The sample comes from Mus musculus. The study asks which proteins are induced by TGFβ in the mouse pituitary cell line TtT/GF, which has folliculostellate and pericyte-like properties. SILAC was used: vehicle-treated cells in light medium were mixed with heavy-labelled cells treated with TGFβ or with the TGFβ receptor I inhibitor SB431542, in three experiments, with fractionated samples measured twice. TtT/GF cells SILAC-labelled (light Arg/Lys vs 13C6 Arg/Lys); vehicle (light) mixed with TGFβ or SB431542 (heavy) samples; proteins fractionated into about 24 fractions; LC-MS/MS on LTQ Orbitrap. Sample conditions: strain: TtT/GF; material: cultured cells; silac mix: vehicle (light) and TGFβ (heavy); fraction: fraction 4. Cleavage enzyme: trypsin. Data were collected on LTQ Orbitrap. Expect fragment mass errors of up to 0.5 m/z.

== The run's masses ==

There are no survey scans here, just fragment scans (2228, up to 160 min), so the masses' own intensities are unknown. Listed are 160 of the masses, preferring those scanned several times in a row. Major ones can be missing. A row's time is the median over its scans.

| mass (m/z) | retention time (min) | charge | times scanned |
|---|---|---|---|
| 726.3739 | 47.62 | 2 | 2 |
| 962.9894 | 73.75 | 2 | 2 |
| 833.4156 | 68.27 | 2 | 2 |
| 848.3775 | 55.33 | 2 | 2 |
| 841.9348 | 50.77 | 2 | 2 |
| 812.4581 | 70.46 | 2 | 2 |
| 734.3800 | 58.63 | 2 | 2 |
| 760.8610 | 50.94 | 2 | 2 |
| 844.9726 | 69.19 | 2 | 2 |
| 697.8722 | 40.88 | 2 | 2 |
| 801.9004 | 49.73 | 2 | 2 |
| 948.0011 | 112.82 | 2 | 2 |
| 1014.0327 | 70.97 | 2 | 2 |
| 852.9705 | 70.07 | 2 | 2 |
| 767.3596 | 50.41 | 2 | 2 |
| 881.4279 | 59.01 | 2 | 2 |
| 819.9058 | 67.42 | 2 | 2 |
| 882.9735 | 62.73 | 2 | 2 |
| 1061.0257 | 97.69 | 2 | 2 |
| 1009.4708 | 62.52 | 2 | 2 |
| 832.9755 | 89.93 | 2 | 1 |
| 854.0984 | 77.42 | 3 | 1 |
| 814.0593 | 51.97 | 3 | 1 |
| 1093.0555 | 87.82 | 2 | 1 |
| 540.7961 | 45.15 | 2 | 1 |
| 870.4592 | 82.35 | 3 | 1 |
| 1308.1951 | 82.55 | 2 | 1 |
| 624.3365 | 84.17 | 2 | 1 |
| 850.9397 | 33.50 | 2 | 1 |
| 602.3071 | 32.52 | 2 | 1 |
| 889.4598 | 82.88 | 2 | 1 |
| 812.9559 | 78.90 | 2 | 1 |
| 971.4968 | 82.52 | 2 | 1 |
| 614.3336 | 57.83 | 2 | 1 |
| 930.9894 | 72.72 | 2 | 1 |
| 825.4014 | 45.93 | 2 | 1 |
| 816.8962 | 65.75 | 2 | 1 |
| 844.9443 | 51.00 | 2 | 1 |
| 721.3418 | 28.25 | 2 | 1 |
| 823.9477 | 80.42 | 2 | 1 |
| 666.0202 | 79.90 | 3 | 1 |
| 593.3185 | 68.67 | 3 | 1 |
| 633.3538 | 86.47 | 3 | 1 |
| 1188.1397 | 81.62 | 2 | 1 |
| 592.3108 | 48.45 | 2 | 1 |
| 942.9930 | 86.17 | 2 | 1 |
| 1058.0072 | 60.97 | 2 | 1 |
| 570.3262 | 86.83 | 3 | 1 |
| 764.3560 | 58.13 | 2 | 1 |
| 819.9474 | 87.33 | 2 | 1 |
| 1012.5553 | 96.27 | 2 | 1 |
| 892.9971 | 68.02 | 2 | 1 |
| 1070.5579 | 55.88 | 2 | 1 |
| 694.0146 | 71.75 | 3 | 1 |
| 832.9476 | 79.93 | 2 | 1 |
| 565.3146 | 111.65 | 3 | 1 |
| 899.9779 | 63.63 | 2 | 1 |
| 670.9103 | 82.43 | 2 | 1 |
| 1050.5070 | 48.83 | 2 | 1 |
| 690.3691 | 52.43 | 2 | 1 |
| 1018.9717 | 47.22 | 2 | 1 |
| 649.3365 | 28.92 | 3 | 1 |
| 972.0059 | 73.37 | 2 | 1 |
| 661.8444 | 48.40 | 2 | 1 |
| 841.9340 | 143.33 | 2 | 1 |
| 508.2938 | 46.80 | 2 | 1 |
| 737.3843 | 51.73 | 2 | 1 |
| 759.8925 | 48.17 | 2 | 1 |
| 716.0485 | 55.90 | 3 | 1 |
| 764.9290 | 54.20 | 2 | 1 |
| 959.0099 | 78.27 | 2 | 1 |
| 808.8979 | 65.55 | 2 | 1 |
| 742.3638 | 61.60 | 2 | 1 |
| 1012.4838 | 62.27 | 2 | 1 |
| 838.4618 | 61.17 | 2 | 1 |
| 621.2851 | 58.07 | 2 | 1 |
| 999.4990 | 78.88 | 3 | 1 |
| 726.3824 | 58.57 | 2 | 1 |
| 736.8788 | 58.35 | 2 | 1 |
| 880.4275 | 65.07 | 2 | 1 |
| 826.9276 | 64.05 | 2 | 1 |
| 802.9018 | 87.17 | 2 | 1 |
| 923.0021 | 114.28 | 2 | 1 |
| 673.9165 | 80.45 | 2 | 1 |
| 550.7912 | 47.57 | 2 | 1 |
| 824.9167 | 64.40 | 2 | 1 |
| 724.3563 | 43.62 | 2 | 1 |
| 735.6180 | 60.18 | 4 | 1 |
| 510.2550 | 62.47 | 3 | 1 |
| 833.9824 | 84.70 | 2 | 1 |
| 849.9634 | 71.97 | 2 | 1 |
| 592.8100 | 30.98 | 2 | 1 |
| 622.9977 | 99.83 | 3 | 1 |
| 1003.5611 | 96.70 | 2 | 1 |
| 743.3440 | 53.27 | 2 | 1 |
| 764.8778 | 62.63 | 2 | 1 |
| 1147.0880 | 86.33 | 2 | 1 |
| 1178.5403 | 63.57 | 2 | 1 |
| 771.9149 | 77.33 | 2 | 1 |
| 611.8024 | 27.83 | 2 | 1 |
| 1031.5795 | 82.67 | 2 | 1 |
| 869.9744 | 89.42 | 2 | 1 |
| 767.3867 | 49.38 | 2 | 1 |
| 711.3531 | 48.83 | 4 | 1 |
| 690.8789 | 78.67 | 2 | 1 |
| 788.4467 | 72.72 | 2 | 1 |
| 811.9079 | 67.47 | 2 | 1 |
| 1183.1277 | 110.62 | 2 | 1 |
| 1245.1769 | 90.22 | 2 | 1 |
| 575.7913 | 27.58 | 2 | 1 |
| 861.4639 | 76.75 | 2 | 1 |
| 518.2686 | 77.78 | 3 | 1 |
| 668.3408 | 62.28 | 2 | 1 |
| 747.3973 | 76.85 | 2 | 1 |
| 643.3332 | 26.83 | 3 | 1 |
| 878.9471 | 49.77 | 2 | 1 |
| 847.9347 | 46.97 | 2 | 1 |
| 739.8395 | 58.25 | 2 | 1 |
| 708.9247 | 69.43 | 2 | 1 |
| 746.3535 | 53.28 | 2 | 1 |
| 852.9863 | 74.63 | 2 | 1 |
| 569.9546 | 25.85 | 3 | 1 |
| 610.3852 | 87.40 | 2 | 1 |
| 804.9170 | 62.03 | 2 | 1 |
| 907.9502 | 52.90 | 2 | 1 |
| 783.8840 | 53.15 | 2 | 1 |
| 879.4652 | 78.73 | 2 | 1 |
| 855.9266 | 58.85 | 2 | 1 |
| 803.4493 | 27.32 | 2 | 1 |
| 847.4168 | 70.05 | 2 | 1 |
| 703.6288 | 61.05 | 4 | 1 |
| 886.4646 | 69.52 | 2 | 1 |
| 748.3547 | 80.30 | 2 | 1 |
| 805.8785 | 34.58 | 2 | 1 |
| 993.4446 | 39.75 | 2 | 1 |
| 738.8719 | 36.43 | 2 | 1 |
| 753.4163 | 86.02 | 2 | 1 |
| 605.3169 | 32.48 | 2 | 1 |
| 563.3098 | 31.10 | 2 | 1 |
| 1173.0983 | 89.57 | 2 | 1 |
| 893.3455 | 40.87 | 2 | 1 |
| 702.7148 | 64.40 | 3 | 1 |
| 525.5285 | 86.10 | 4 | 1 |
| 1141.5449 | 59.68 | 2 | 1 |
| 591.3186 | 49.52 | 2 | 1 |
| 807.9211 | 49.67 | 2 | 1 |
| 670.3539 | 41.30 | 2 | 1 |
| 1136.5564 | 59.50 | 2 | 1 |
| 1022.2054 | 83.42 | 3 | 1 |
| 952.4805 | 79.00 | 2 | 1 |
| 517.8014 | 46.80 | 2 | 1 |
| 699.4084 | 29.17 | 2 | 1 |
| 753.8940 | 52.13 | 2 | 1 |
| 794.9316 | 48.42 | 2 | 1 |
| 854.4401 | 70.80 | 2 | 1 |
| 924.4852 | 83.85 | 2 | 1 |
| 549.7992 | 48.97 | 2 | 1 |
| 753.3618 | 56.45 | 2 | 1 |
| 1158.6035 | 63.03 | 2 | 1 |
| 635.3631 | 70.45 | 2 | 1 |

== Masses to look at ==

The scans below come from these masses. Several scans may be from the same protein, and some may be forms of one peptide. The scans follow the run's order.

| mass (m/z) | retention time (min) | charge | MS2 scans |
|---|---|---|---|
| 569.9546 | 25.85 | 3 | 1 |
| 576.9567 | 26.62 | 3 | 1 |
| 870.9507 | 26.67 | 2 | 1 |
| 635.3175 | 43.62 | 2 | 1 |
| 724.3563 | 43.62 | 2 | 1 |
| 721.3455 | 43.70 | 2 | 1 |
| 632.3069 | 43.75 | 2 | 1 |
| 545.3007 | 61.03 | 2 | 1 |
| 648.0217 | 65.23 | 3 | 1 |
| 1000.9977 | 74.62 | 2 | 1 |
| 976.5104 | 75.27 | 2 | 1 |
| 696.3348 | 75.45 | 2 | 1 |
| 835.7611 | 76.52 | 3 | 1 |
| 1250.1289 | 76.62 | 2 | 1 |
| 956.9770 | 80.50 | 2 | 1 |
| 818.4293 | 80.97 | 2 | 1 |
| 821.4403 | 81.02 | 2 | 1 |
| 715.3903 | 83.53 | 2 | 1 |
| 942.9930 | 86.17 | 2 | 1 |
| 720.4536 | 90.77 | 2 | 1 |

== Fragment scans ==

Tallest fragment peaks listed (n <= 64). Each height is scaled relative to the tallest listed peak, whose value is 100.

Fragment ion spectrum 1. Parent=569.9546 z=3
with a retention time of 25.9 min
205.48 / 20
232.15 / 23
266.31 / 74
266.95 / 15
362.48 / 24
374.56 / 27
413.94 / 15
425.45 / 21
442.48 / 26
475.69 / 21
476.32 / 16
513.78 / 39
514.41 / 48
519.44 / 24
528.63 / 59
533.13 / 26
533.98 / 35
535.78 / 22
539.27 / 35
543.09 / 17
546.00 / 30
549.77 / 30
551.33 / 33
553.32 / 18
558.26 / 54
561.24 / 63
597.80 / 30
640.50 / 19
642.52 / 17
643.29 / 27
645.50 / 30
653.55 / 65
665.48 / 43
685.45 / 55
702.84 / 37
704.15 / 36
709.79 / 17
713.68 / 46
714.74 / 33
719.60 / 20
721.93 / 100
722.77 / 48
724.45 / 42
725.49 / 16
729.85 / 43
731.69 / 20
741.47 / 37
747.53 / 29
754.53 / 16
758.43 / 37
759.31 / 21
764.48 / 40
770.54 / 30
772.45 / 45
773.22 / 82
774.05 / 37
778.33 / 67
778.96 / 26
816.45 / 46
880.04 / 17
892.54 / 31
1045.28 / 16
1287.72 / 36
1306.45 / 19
Ranking: {"YSEK(+6.02)EDK(+6.02)YEEEIK(+6.02)": "confident"}
Identified fragments:
266.31 y2
475.69 y7++ or b11-H2O+++
514.41 b4
519.44 b8-H2O++ or b12+++
528.63 b8++
597.80 y9++
643.29 b5
653.55 y5
721.93 b11++
729.85 y11++
758.43 b6
759.31 b6 M+1
773.22 y12++
778.33 b12++
816.45 y6
892.54 b7

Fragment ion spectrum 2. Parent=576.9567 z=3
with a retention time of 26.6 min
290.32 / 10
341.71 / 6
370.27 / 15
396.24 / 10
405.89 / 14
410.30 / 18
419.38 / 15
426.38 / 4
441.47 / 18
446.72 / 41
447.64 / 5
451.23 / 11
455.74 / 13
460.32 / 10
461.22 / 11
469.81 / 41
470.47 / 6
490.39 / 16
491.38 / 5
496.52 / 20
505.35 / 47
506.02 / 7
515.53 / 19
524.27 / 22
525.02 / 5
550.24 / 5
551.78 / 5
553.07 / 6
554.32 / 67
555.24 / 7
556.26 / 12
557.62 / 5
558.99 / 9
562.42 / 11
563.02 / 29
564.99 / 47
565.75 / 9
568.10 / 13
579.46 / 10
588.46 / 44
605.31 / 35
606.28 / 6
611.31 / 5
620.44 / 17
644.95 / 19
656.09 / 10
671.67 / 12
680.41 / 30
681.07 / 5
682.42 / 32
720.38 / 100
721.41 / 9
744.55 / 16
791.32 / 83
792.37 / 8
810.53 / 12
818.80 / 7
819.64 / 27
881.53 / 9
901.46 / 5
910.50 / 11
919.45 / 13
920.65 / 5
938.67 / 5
Ranking: {"KIQALQQQADDAEDR": "confident"}
Identified fragments:
290.32 y2
341.71 b6++
370.27 b3
396.24 y7++
405.89 b7++
419.38 y3
441.47 b4
460.32 y8++
469.81 b8++
490.39 y4
491.38 y4 M+1
496.52 b9-H2O++
505.35 b9++
524.27 y9++
554.32 b5
555.24 b5 M+1
563.02 b10++
588.46 y10++
605.31 y5
606.28 y5 M+1
620.44 b11++
644.95 y11++
656.09 b12++
680.41 y12++
682.42 b6
720.38 y6
721.41 y6 M+1
744.55 y13++
791.32 y7
792.37 y7 M+1
810.53 b7
901.46 y8-H2O
919.45 y8
938.67 b8

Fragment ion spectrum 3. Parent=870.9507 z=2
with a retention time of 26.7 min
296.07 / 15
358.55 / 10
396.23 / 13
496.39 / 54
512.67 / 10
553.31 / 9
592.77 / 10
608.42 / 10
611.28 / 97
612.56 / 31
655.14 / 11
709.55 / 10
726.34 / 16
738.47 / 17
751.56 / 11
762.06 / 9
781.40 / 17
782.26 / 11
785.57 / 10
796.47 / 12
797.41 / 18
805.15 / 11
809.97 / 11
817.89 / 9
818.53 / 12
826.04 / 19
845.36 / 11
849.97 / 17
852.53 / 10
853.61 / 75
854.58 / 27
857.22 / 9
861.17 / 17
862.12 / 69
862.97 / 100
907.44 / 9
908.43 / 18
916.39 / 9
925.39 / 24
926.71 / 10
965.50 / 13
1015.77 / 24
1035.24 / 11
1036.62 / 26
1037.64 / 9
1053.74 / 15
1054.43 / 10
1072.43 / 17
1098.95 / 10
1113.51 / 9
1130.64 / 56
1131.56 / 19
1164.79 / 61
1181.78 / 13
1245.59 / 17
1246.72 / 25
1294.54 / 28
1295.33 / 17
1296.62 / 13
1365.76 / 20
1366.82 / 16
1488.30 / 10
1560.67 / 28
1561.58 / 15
Ranking: {"K(+6.02)IQALQQQADDAEDR(+6.02)": "confident"}
Identified fragments:
296.07 y2
496.39 y4
611.28 y5
726.34 y6
797.41 y7
862.12 p-H2O++
907.44 y8-H2O
908.43 y8-NH3
925.39 y8
1015.77 b9
1130.64 b10
1131.56 b10 M+1
1245.59 b11
1294.54 y11
1365.76 y12
1366.82 y12 M+1
1560.67 b14
1561.58 b14 M+1

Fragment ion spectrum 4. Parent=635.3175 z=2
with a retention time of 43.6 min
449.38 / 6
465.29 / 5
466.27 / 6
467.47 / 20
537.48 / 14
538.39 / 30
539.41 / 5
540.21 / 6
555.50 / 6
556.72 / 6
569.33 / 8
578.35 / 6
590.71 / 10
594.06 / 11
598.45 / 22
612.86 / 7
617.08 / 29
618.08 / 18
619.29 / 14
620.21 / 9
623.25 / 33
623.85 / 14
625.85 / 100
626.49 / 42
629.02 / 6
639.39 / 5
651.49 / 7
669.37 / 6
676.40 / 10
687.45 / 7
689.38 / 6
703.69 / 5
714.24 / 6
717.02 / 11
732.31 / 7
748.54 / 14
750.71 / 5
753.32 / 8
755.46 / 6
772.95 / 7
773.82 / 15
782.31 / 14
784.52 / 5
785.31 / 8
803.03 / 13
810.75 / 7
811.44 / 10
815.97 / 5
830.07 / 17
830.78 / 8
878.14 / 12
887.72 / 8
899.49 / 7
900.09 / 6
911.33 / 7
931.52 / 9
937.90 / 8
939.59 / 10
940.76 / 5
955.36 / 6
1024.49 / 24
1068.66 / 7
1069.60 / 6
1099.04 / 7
Ranking: {"ISEEC(+57.02)IAQWK(+6.02)": "confident"}
Identified fragments:
449.38 y3-H2O
538.39 y4
539.41 y4 M+1
619.29 b5
625.85 p-H2O++
651.49 y5
732.31 b6
785.31 b7-H2O
811.44 y6
931.52 b8

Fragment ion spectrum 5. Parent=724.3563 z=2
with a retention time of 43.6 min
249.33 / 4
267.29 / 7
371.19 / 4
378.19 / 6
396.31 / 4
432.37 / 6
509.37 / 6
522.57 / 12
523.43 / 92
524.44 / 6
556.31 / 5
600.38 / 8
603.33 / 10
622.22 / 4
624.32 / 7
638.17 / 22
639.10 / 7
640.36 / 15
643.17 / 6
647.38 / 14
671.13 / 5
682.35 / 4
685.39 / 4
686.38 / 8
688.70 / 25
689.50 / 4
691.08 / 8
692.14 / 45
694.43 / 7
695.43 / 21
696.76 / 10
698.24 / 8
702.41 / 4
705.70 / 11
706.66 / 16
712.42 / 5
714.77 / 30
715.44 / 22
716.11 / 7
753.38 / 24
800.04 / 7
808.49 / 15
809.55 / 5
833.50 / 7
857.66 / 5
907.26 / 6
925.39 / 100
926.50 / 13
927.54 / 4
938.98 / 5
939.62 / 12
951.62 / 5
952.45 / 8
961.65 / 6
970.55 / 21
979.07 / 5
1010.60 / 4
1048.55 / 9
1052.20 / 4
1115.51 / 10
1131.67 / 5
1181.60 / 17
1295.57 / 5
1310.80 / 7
Ranking: {"HEELMLGDPC(+57.02)LK(+6.02)": "confident"}
Identified fragments:
267.29 b2
378.19 b3-H2O
509.37 b4
523.43 y4
524.44 y4 M+1
622.22 b5-H2O
640.36 b5
695.43 y6
715.44 p-H2O++
753.38 b6
808.49 y7
809.55 y7 M+1
925.39 b8
926.50 b8 M+1
939.62 y8
1181.60 y10
1295.57 b11
1310.80 y11

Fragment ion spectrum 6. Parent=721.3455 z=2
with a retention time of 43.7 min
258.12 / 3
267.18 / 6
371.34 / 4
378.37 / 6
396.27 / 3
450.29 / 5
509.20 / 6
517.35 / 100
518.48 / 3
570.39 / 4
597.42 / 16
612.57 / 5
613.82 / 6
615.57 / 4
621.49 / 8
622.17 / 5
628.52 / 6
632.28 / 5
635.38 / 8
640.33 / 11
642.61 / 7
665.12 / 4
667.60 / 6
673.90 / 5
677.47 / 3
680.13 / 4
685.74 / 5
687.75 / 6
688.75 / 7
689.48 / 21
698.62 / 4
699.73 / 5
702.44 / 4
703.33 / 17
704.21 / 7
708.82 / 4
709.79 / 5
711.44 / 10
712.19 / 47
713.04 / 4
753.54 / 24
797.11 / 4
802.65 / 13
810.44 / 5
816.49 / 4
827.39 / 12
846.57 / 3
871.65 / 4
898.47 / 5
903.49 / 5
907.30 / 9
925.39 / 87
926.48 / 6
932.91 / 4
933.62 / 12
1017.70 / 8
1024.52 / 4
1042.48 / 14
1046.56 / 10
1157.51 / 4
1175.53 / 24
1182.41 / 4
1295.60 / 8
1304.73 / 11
Relative to scan 5, this peptide measures about 6.02 Da lighter. Recurring here: scan 5's b2, b4, b5, b6, b8 and b11. Shifted by that mass: that scan's y4 to 517.35, y6 to 689.48, y7 to 802.65, y8 to 933.62, y10 to 1175.53.
Ranking: {"HEELMLGDPC(+57.02)LK": "confident"}
Identified fragments:
267.18 b2
378.37 b3-H2O
396.27 b3
509.20 b4
517.35 y4
518.48 y4 M+1
632.28 y5
640.33 b5
689.48 y6
712.19 p-H2O++
753.54 b6
802.65 y7
810.44 b7
907.30 b8-H2O
925.39 b8
926.48 b8 M+1
933.62 y8
1046.56 y9
1175.53 y10
1182.41 b10
1295.60 b11
1304.73 y11

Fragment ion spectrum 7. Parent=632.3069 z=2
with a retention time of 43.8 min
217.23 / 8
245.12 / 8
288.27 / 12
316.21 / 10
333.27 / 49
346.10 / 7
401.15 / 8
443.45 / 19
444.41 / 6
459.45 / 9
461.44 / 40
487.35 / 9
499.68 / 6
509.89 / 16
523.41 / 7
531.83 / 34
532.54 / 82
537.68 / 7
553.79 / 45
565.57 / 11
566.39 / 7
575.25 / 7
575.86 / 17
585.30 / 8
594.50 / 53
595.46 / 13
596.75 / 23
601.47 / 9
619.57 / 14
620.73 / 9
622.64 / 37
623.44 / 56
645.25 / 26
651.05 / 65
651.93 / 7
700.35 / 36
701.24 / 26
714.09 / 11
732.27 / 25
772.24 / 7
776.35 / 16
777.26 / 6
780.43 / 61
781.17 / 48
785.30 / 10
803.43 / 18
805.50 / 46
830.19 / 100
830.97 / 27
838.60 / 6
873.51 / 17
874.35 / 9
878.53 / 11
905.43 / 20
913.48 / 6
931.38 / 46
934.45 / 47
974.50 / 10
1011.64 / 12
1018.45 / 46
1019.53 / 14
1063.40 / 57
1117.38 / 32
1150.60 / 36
Compared with scan 4, the neutral mass is about 6.02 Da lighter. Shared peaks include that scan's b6 and b8. Moved by the same mass: that scan's y5 to 645.25, y6 to 805.50.
Ranking: {"ISEEC(+57.02)IAQWK": "confident"}
Identified fragments:
316.21 y2-NH3
333.27 y2
461.44 y3
523.41 y8-H2O++
532.54 y8++ or y4
575.86 y9++
623.44 p-H2O++
645.25 y5
732.27 b6
785.30 b7-H2O
803.43 b7
805.50 y6
913.48 b8-H2O
931.38 b8
934.45 y7
1063.40 y8
1117.38 b9
1150.60 y9

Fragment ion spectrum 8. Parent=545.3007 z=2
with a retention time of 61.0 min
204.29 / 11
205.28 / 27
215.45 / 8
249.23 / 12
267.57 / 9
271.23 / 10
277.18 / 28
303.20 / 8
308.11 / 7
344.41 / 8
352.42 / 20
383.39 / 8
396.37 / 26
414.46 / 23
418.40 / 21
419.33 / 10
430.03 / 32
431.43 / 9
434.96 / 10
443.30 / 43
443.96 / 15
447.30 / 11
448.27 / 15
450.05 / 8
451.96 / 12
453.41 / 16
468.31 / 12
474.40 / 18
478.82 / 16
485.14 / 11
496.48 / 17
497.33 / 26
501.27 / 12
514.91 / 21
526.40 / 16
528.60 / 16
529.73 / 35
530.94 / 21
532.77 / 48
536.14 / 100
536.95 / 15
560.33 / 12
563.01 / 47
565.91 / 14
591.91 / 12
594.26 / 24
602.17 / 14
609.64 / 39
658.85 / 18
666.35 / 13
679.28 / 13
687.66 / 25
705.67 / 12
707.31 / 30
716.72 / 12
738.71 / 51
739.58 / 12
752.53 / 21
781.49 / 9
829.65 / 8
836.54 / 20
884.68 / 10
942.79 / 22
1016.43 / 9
Ranking: {"FGFEIIETK(+6.02)": "confident"}
Identified fragments:
205.28 b2
352.42 b3
383.39 y3
443.30 y7++
496.48 y4
536.14 p-H2O++
609.64 y5
738.71 y6
739.58 y6 M+1
836.54 b7
942.79 y8

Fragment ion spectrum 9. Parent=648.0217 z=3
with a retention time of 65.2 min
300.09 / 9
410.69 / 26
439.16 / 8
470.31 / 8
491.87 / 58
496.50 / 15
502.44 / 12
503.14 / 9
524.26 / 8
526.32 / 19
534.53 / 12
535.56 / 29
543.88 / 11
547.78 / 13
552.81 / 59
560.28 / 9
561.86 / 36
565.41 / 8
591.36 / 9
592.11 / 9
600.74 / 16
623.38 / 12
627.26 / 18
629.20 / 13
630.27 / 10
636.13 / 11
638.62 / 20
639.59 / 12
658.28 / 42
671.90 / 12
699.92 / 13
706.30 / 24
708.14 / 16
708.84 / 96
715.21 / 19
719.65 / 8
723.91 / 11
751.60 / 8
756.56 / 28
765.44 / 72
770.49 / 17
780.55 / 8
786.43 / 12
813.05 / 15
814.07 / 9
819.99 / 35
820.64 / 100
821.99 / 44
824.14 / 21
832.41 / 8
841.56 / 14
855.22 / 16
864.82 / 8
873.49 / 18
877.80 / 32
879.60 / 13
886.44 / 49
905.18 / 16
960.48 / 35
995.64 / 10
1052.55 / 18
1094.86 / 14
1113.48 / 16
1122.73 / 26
Ranking: {"GLEILTDMSR(+6.02)PVQLSDR(+6.02)": "confident"}
Identified fragments:
300.09 b3
439.16 y11+++
491.87 y8++
526.32 b5
535.56 y9++
552.81 b10-H2O++
561.86 b10++
600.74 y10++
627.26 b6
629.20 y16+++
658.28 y11++
708.84 y12++
723.91 b13++
765.44 y13++
780.55 b14++
820.64 y7
821.99 y14++
824.14 b15++
873.49 b8
886.44 y15++
960.48 b9
1122.73 b10

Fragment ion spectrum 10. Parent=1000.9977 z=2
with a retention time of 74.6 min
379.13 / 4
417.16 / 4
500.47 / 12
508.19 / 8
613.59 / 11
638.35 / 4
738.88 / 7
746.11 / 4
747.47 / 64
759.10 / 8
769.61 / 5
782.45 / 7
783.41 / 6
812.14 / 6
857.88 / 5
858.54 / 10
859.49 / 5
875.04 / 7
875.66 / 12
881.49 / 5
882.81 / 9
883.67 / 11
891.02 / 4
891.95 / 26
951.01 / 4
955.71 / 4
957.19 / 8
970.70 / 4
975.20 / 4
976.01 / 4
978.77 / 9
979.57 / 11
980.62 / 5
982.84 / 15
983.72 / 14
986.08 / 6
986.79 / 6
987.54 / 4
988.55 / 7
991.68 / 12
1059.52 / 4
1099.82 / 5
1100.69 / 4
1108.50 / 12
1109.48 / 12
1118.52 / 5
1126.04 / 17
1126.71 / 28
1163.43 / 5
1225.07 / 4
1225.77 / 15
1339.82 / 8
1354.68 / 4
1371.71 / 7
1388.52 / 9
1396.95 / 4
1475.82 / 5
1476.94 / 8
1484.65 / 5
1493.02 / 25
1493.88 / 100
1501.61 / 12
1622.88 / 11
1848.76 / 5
Ranking: {"AFC(+57.02)EPGNVENNGVLSFIK(+6.02)": "confident"}
Identified fragments:
379.13 b3
500.47 y4
508.19 b4
613.59 y5 or y11++
747.47 y14++
769.61 y7
812.14 y15++
858.54 b8-NH3
859.49 b8-NH3 M+1
875.66 b8
883.67 y8
891.95 y16++
979.57 y9-H2O
987.54 b9-NH3
1118.52 b10
1126.71 y10
1225.77 y11
1339.82 y12
1371.71 b13-NH3
1388.52 b13
1396.95 y13
1475.82 y14-H2O
1476.94 y14-NH3
1484.65 b14-NH3
1493.88 y14
1501.61 b14
1622.88 y15
1848.76 b17

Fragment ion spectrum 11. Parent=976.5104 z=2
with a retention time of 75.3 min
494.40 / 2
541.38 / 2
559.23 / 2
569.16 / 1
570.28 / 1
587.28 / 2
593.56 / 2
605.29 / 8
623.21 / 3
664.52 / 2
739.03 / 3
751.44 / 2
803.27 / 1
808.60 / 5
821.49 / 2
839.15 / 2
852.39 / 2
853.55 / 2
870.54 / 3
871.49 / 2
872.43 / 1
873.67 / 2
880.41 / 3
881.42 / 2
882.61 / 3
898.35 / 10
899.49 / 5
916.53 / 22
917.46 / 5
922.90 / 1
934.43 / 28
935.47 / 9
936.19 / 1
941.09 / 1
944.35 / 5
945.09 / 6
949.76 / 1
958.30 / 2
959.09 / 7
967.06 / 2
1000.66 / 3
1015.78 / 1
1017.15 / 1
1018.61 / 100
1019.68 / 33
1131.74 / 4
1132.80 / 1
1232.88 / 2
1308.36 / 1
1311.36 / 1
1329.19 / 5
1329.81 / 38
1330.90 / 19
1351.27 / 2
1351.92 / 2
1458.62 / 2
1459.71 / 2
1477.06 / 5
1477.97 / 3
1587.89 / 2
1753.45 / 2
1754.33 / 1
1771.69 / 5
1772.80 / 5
Ranking: {"TSSAEM(+15.99)PTIPLGSAVEAIR(+6.02)": "confident"}
Identified fragments:
605.29 b6-H2O
623.21 b6
739.03 y14++
751.44 y7
808.60 y8
873.67 y17-H2O++
882.61 y17++
916.53 b9-H2O
917.46 b9-H2O M+1
934.43 b9
935.47 b9 M+1
1000.66 y10-H2O
1018.61 y10
1019.68 y10 M+1
1131.74 y11
1132.80 y11 M+1
1329.81 y13
1330.90 y13 M+1
1458.62 b15

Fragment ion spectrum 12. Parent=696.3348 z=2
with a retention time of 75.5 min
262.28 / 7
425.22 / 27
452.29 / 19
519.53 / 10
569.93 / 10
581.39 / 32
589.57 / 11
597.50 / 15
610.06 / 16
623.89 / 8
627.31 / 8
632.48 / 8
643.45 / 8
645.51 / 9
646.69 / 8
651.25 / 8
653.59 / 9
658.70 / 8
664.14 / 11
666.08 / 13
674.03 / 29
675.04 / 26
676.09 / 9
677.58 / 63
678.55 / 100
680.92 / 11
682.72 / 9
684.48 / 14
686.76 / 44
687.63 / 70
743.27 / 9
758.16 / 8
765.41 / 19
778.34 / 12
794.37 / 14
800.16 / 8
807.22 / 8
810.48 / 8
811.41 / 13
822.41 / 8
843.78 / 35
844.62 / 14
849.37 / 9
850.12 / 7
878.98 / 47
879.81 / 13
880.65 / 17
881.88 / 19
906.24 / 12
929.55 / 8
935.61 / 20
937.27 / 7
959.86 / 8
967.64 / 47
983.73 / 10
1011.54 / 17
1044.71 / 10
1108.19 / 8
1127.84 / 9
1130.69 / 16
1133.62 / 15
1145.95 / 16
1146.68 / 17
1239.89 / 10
Ranking: {"M(+15.99)NYSDAIEWLK(+6.02)": "confident"}
Identified fragments:
262.28 b2
425.22 b3
452.29 y3
581.39 y4
627.31 b5
687.63 p-H2O++
765.41 y6
794.37 b7-NH3
811.41 b7
880.65 y7
967.64 y8
1130.69 y9

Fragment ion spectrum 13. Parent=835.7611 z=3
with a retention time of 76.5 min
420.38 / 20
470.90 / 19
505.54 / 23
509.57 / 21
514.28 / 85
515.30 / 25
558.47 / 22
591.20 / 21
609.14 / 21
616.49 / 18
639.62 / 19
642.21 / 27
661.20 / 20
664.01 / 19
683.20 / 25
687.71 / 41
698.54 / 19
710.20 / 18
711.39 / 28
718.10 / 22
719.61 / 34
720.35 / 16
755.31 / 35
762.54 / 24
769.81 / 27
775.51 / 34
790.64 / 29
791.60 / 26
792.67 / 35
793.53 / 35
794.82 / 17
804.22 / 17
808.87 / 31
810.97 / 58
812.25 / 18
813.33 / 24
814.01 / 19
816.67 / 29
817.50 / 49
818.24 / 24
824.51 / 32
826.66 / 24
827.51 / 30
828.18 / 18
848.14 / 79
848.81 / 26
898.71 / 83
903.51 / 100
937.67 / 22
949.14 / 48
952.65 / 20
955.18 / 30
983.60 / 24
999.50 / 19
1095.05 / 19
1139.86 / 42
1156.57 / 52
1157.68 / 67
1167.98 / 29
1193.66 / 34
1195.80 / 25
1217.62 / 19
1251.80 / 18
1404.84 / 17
Ranking: {"GYC(+57.02)EVTTPTLVQTQVEGGATLFK(+6.02)": "tentative"}
Identified fragments:
514.28 y4
515.30 y4 M+1
591.20 b5-H2O
609.14 b5
642.21 y6
710.20 b6
828.18 y8
848.14 y16++
898.71 y17++
949.14 y18++
1156.57 y11
1167.98 b22-H2O++

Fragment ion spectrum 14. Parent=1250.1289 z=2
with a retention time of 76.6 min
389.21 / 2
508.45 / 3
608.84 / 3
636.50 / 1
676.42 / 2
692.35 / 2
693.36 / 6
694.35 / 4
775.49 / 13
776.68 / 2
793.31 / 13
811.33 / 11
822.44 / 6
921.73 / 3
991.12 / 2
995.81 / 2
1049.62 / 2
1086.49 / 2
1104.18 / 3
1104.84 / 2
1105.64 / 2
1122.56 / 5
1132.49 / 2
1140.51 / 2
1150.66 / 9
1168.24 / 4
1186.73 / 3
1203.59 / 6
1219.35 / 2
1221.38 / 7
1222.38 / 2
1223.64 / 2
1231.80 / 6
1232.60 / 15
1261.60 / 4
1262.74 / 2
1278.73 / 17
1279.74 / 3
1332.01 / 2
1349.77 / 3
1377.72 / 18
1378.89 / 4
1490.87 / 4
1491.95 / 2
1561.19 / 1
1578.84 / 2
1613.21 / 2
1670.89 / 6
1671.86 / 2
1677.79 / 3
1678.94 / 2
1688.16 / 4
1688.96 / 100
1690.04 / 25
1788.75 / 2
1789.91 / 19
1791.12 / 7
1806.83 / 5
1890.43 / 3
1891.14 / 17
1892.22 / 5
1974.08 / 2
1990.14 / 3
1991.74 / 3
Ranking: {"GYC(+57.02)EVTTPTLVQTQVEGGATLFK": "confident"}
Identified fragments:
508.45 y4
676.42 y7-NH3
692.35 b6-H2O
693.36 y7
793.31 b7-H2O
811.33 b7
822.44 y8
995.81 y19++
1049.62 y10
1122.56 b10
1150.66 y11
1203.59 b11-H2O
1261.60 y12-NH3
1262.74 y12-NH3 M+1
1278.73 y12
1279.74 y12 M+1
1349.77 b12
1377.72 y13
1378.89 y13 M+1
1490.87 y14
1491.95 y14 M+1
1578.84 b14
1670.89 y16-H2O
1677.79 b15
1678.94 b15 M+1
1688.96 y16
1690.04 y16 M+1
1788.75 b16-H2O
1789.91 y17
1806.83 b16
1891.14 y18
1892.22 y18 M+1
1990.14 y19

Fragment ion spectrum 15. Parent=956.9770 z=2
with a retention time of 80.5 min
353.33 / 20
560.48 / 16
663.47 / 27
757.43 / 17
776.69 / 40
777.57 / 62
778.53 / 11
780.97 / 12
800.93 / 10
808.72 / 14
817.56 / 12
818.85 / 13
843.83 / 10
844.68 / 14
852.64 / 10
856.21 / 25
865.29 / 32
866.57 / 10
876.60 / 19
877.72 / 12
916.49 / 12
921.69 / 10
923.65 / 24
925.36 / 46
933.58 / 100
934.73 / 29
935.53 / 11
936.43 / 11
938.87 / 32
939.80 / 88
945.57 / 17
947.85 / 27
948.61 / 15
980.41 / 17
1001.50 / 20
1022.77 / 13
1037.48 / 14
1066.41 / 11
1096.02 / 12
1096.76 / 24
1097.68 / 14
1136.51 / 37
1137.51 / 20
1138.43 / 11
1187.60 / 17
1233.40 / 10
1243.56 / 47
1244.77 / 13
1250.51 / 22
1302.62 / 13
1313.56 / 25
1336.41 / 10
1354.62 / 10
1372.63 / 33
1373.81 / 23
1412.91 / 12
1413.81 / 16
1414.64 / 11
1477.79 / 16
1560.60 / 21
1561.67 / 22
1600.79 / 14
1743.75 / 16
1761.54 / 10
Ranking: {"IAQDLEM(+15.99)YGVNYFSIK(+6.02)": "confident"}
Identified fragments:
353.33 y3
663.47 y5
777.57 y6
778.53 y6 M+1
800.93 y13++
817.56 b7
865.29 y14++
876.60 y7
877.72 y7 M+1
916.49 y8-NH3
933.58 y8
934.73 y8 M+1
947.85 p-H2O++
980.41 b8
1037.48 b9
1096.76 y9
1097.68 y9 M+1
1136.51 b10
1137.51 b10 M+1
1243.56 y10
1250.51 b11
1354.62 y11-H2O
1372.63 y11
1373.81 y11 M+1
1413.81 b12
1414.64 b12 M+1
1560.60 b13
1561.67 b13 M+1
1600.79 y13
1743.75 b15-NH3

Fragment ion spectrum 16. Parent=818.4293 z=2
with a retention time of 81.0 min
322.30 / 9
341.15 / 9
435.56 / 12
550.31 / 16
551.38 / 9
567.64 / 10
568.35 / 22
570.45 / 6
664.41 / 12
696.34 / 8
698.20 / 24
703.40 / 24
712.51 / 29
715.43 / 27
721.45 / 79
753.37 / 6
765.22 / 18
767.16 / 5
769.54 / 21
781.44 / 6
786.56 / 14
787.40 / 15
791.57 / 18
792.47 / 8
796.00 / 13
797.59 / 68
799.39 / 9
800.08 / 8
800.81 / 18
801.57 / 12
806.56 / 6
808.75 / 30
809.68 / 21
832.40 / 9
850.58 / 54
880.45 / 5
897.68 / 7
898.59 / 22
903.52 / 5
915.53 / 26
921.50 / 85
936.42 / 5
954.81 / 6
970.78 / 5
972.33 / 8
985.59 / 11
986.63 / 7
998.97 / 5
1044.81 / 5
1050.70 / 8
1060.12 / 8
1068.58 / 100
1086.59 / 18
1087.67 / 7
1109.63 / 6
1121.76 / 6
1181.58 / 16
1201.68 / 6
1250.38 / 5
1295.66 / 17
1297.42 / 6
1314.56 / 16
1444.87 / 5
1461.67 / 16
Ranking: {"LVQNLFAEGNDLFR": "confident"}
Identified fragments:
322.30 y2
341.15 b3
550.31 y4 or b5-H2O
568.35 b5
664.41 y5
703.40 y6-H2O or y12-H2O++
712.51 y12++
715.43 b6
721.45 y6
769.54 b7-NH3
786.56 b7
832.40 y7-H2O
850.58 y7
898.59 b8-NH3
903.52 y8-H2O
915.53 b8
921.50 y8
1068.58 y9
1086.59 b10
1087.67 b10 M+1
1181.58 y10
1201.68 b11
1295.66 y11
1314.56 b12
1444.87 b13-NH3
1461.67 b13

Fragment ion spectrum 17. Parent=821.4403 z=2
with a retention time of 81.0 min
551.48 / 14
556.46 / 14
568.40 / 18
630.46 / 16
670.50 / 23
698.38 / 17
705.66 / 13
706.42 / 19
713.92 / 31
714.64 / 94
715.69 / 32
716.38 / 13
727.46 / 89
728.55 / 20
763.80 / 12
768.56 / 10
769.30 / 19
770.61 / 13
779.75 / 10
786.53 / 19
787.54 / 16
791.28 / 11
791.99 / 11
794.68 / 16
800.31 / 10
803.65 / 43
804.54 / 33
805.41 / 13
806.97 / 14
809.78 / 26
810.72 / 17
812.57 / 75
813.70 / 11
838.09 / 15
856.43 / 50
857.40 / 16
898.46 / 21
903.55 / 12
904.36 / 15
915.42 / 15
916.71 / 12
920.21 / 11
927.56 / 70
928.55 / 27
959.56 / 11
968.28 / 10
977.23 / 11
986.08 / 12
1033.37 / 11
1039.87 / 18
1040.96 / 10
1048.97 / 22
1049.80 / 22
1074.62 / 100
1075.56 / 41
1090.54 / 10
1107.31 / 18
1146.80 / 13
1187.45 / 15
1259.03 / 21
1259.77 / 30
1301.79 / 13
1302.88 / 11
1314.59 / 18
Relative to scan 16, the neutral mass is about 6.02 Da heavier. The peaks in common include that scan's b5 and b7. Moved by the same mass: scan 16's y5 to 670.50, y6 to 727.46, y7 to 856.43, y8 to 927.56, y9 to 1074.62.
Ranking: {"LVQNLFAEGNDLFR(+6.02)": "confident"}
Identified fragments:
551.48 b5-NH3
556.46 y4
568.40 b5
670.50 y5
698.38 b6-NH3
727.46 y6
728.55 y6 M+1
768.56 b7-H2O
786.53 b7
812.57 p-H2O++
856.43 y7
857.40 y7 M+1
927.56 y8
928.55 y8 M+1
1074.62 y9
1075.56 y9 M+1
1301.79 y11
1302.88 y11 M+1

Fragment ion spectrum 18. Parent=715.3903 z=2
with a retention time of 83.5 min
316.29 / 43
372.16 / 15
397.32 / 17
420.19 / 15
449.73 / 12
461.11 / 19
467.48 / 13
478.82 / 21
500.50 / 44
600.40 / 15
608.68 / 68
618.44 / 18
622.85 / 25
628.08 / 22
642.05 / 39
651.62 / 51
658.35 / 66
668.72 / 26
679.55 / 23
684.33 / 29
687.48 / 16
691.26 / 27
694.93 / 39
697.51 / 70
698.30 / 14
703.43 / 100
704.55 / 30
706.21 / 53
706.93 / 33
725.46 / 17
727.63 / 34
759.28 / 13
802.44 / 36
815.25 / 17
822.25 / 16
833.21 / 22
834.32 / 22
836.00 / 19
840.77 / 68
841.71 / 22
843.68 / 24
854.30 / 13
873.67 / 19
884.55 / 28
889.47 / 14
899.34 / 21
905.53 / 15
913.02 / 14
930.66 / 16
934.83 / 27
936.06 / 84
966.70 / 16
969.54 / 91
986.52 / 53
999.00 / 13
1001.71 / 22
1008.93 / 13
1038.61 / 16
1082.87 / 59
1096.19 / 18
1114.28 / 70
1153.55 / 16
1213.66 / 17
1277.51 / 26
Ranking: {"SEMLEIVQAIYK(+6.02)": "confident"}
Identified fragments:
316.29 y2
461.11 b4
500.50 y4
703.43 b6
704.55 b6 M+1
706.21 p-H2O++
727.63 y6
802.44 b7
840.77 y7
841.71 y7 M+1
930.66 b8
969.54 y8
1001.71 b9
1082.87 y9
1213.66 y10

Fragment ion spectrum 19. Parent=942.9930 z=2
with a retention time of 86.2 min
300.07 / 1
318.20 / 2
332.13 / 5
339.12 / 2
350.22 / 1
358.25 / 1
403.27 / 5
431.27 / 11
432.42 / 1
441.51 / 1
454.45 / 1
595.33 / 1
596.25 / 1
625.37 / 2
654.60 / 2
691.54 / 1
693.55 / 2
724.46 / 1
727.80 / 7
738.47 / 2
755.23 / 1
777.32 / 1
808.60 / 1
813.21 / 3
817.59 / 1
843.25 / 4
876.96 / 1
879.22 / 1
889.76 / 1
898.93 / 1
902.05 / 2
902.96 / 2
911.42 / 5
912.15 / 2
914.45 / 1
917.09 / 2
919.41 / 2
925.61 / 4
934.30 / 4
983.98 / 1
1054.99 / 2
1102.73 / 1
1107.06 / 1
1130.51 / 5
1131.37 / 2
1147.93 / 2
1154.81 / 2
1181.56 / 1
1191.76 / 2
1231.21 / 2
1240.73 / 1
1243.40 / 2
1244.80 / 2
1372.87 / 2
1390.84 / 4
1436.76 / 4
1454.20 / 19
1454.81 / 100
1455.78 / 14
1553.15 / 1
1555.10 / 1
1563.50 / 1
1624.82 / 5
Ranking: no reliable match

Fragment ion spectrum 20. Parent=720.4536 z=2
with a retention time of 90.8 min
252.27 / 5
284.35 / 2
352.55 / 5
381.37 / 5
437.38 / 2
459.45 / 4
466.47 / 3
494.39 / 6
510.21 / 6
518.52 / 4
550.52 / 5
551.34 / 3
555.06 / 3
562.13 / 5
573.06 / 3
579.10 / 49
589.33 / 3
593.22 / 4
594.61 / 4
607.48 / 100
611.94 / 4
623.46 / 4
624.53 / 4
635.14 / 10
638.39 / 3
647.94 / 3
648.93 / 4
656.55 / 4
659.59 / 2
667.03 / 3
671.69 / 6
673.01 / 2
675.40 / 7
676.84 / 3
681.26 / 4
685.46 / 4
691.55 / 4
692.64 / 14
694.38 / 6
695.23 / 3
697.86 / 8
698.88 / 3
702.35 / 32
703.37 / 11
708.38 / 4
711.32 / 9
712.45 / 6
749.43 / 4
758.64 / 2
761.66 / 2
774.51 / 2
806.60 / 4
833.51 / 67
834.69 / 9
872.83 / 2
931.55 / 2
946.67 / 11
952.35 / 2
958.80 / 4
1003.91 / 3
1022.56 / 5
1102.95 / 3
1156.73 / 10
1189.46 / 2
Ranking: {"LGLPLLLLPEEAR(+6.02)": "fairly confident"}
Identified fragments:
252.27 y2
284.35 b3
466.47 a5
494.39 b5
510.21 y4
579.10 y10++
607.48 b6 or y5
692.64 a7
702.35 b7-H2O or y6-H2O
711.32 p-H2O++
833.51 y7
834.69 y7 M+1
946.67 y8
1156.73 y10

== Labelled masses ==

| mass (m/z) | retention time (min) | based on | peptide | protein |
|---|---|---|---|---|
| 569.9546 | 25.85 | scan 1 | YSEK(+6.02)EDK(+6.02)YEEEIK(+6.02) | Tpm4 |
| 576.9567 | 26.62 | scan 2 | KIQALQQQADDAEDR | Tpm4 |
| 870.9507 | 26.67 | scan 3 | K(+6.02)IQALQQQADDAEDR(+6.02) | Tpm4 |
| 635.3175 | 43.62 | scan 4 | ISEEC(+57.02)IAQWK(+6.02) | Yars1 |
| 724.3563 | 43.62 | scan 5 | HEELMLGDPC(+57.02)LK(+6.02) | Eprs1 |
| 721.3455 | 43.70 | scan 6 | HEELMLGDPC(+57.02)LK | Eprs1 |
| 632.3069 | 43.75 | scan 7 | ISEEC(+57.02)IAQWK | Yars1 |
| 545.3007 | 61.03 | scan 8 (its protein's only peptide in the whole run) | FGFEIIETK(+6.02) | Naa50 (rests on one peptide) |
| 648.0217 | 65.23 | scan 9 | GLEILTDMSR(+6.02)PVQLSDR(+6.02) | Cct4 |
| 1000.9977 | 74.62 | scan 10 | AFC(+57.02)EPGNVENNGVLSFIK(+6.02) | Yars1 |
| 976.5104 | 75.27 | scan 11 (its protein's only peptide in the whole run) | TSSAEM(+15.99)PTIPLGSAVEAIR(+6.02) | Immt (or a close relative) (rests on one peptide) |
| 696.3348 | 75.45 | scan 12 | M(+15.99)NYSDAIEWLK(+6.02) | Nars1 |
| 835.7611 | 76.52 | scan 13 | GYC(+57.02)EVTTPTLVQTQVEGGATLFK(+6.02) (uncertain) | Nars1, if the peptide is right |
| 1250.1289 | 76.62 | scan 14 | GYC(+57.02)EVTTPTLVQTQVEGGATLFK | Nars1 |
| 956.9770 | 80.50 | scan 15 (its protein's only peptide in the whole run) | IAQDLEM(+15.99)YGVNYFSIK(+6.02) | Msn (rests on one peptide) |
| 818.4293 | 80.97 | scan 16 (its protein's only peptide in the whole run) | LVQNLFAEGNDLFR | Zc3h7b (rests on one peptide) |
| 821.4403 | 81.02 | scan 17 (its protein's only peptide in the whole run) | LVQNLFAEGNDLFR(+6.02) | Zc3h7b (rests on one peptide) |
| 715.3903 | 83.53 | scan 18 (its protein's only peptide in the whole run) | SEMLEIVQAIYK(+6.02) | Hpcal1 (rests on one peptide) |
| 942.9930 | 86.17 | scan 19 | unlabelled | - |
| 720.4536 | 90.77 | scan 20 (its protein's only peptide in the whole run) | LGLPLLLLPEEAR(+6.02) | Tsen34 (rests on one peptide) |

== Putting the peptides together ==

- Scans 1, 2 and 3: 2 peptides of Tropomyosin alpha-4 chain (Tpm4, Q6IRU2). These scans cover residues 13-27 and 178-190 of its 248 residues.
- Scans 4, 7 and 10: 2 peptides of Tyrosine--tRNA ligase, cytoplasmic (Yars1, Q91WQ3). These scans cover residues 248-265 and 497-506 of its 528 residues.
- Scans 12 and 14: 2 peptides of Asparagine--tRNA ligase, cytoplasmic (Nars1, Q8BP47). These scans cover residues 275-297 and 402-412 of its 559 residues. Scan 13 may belong here too.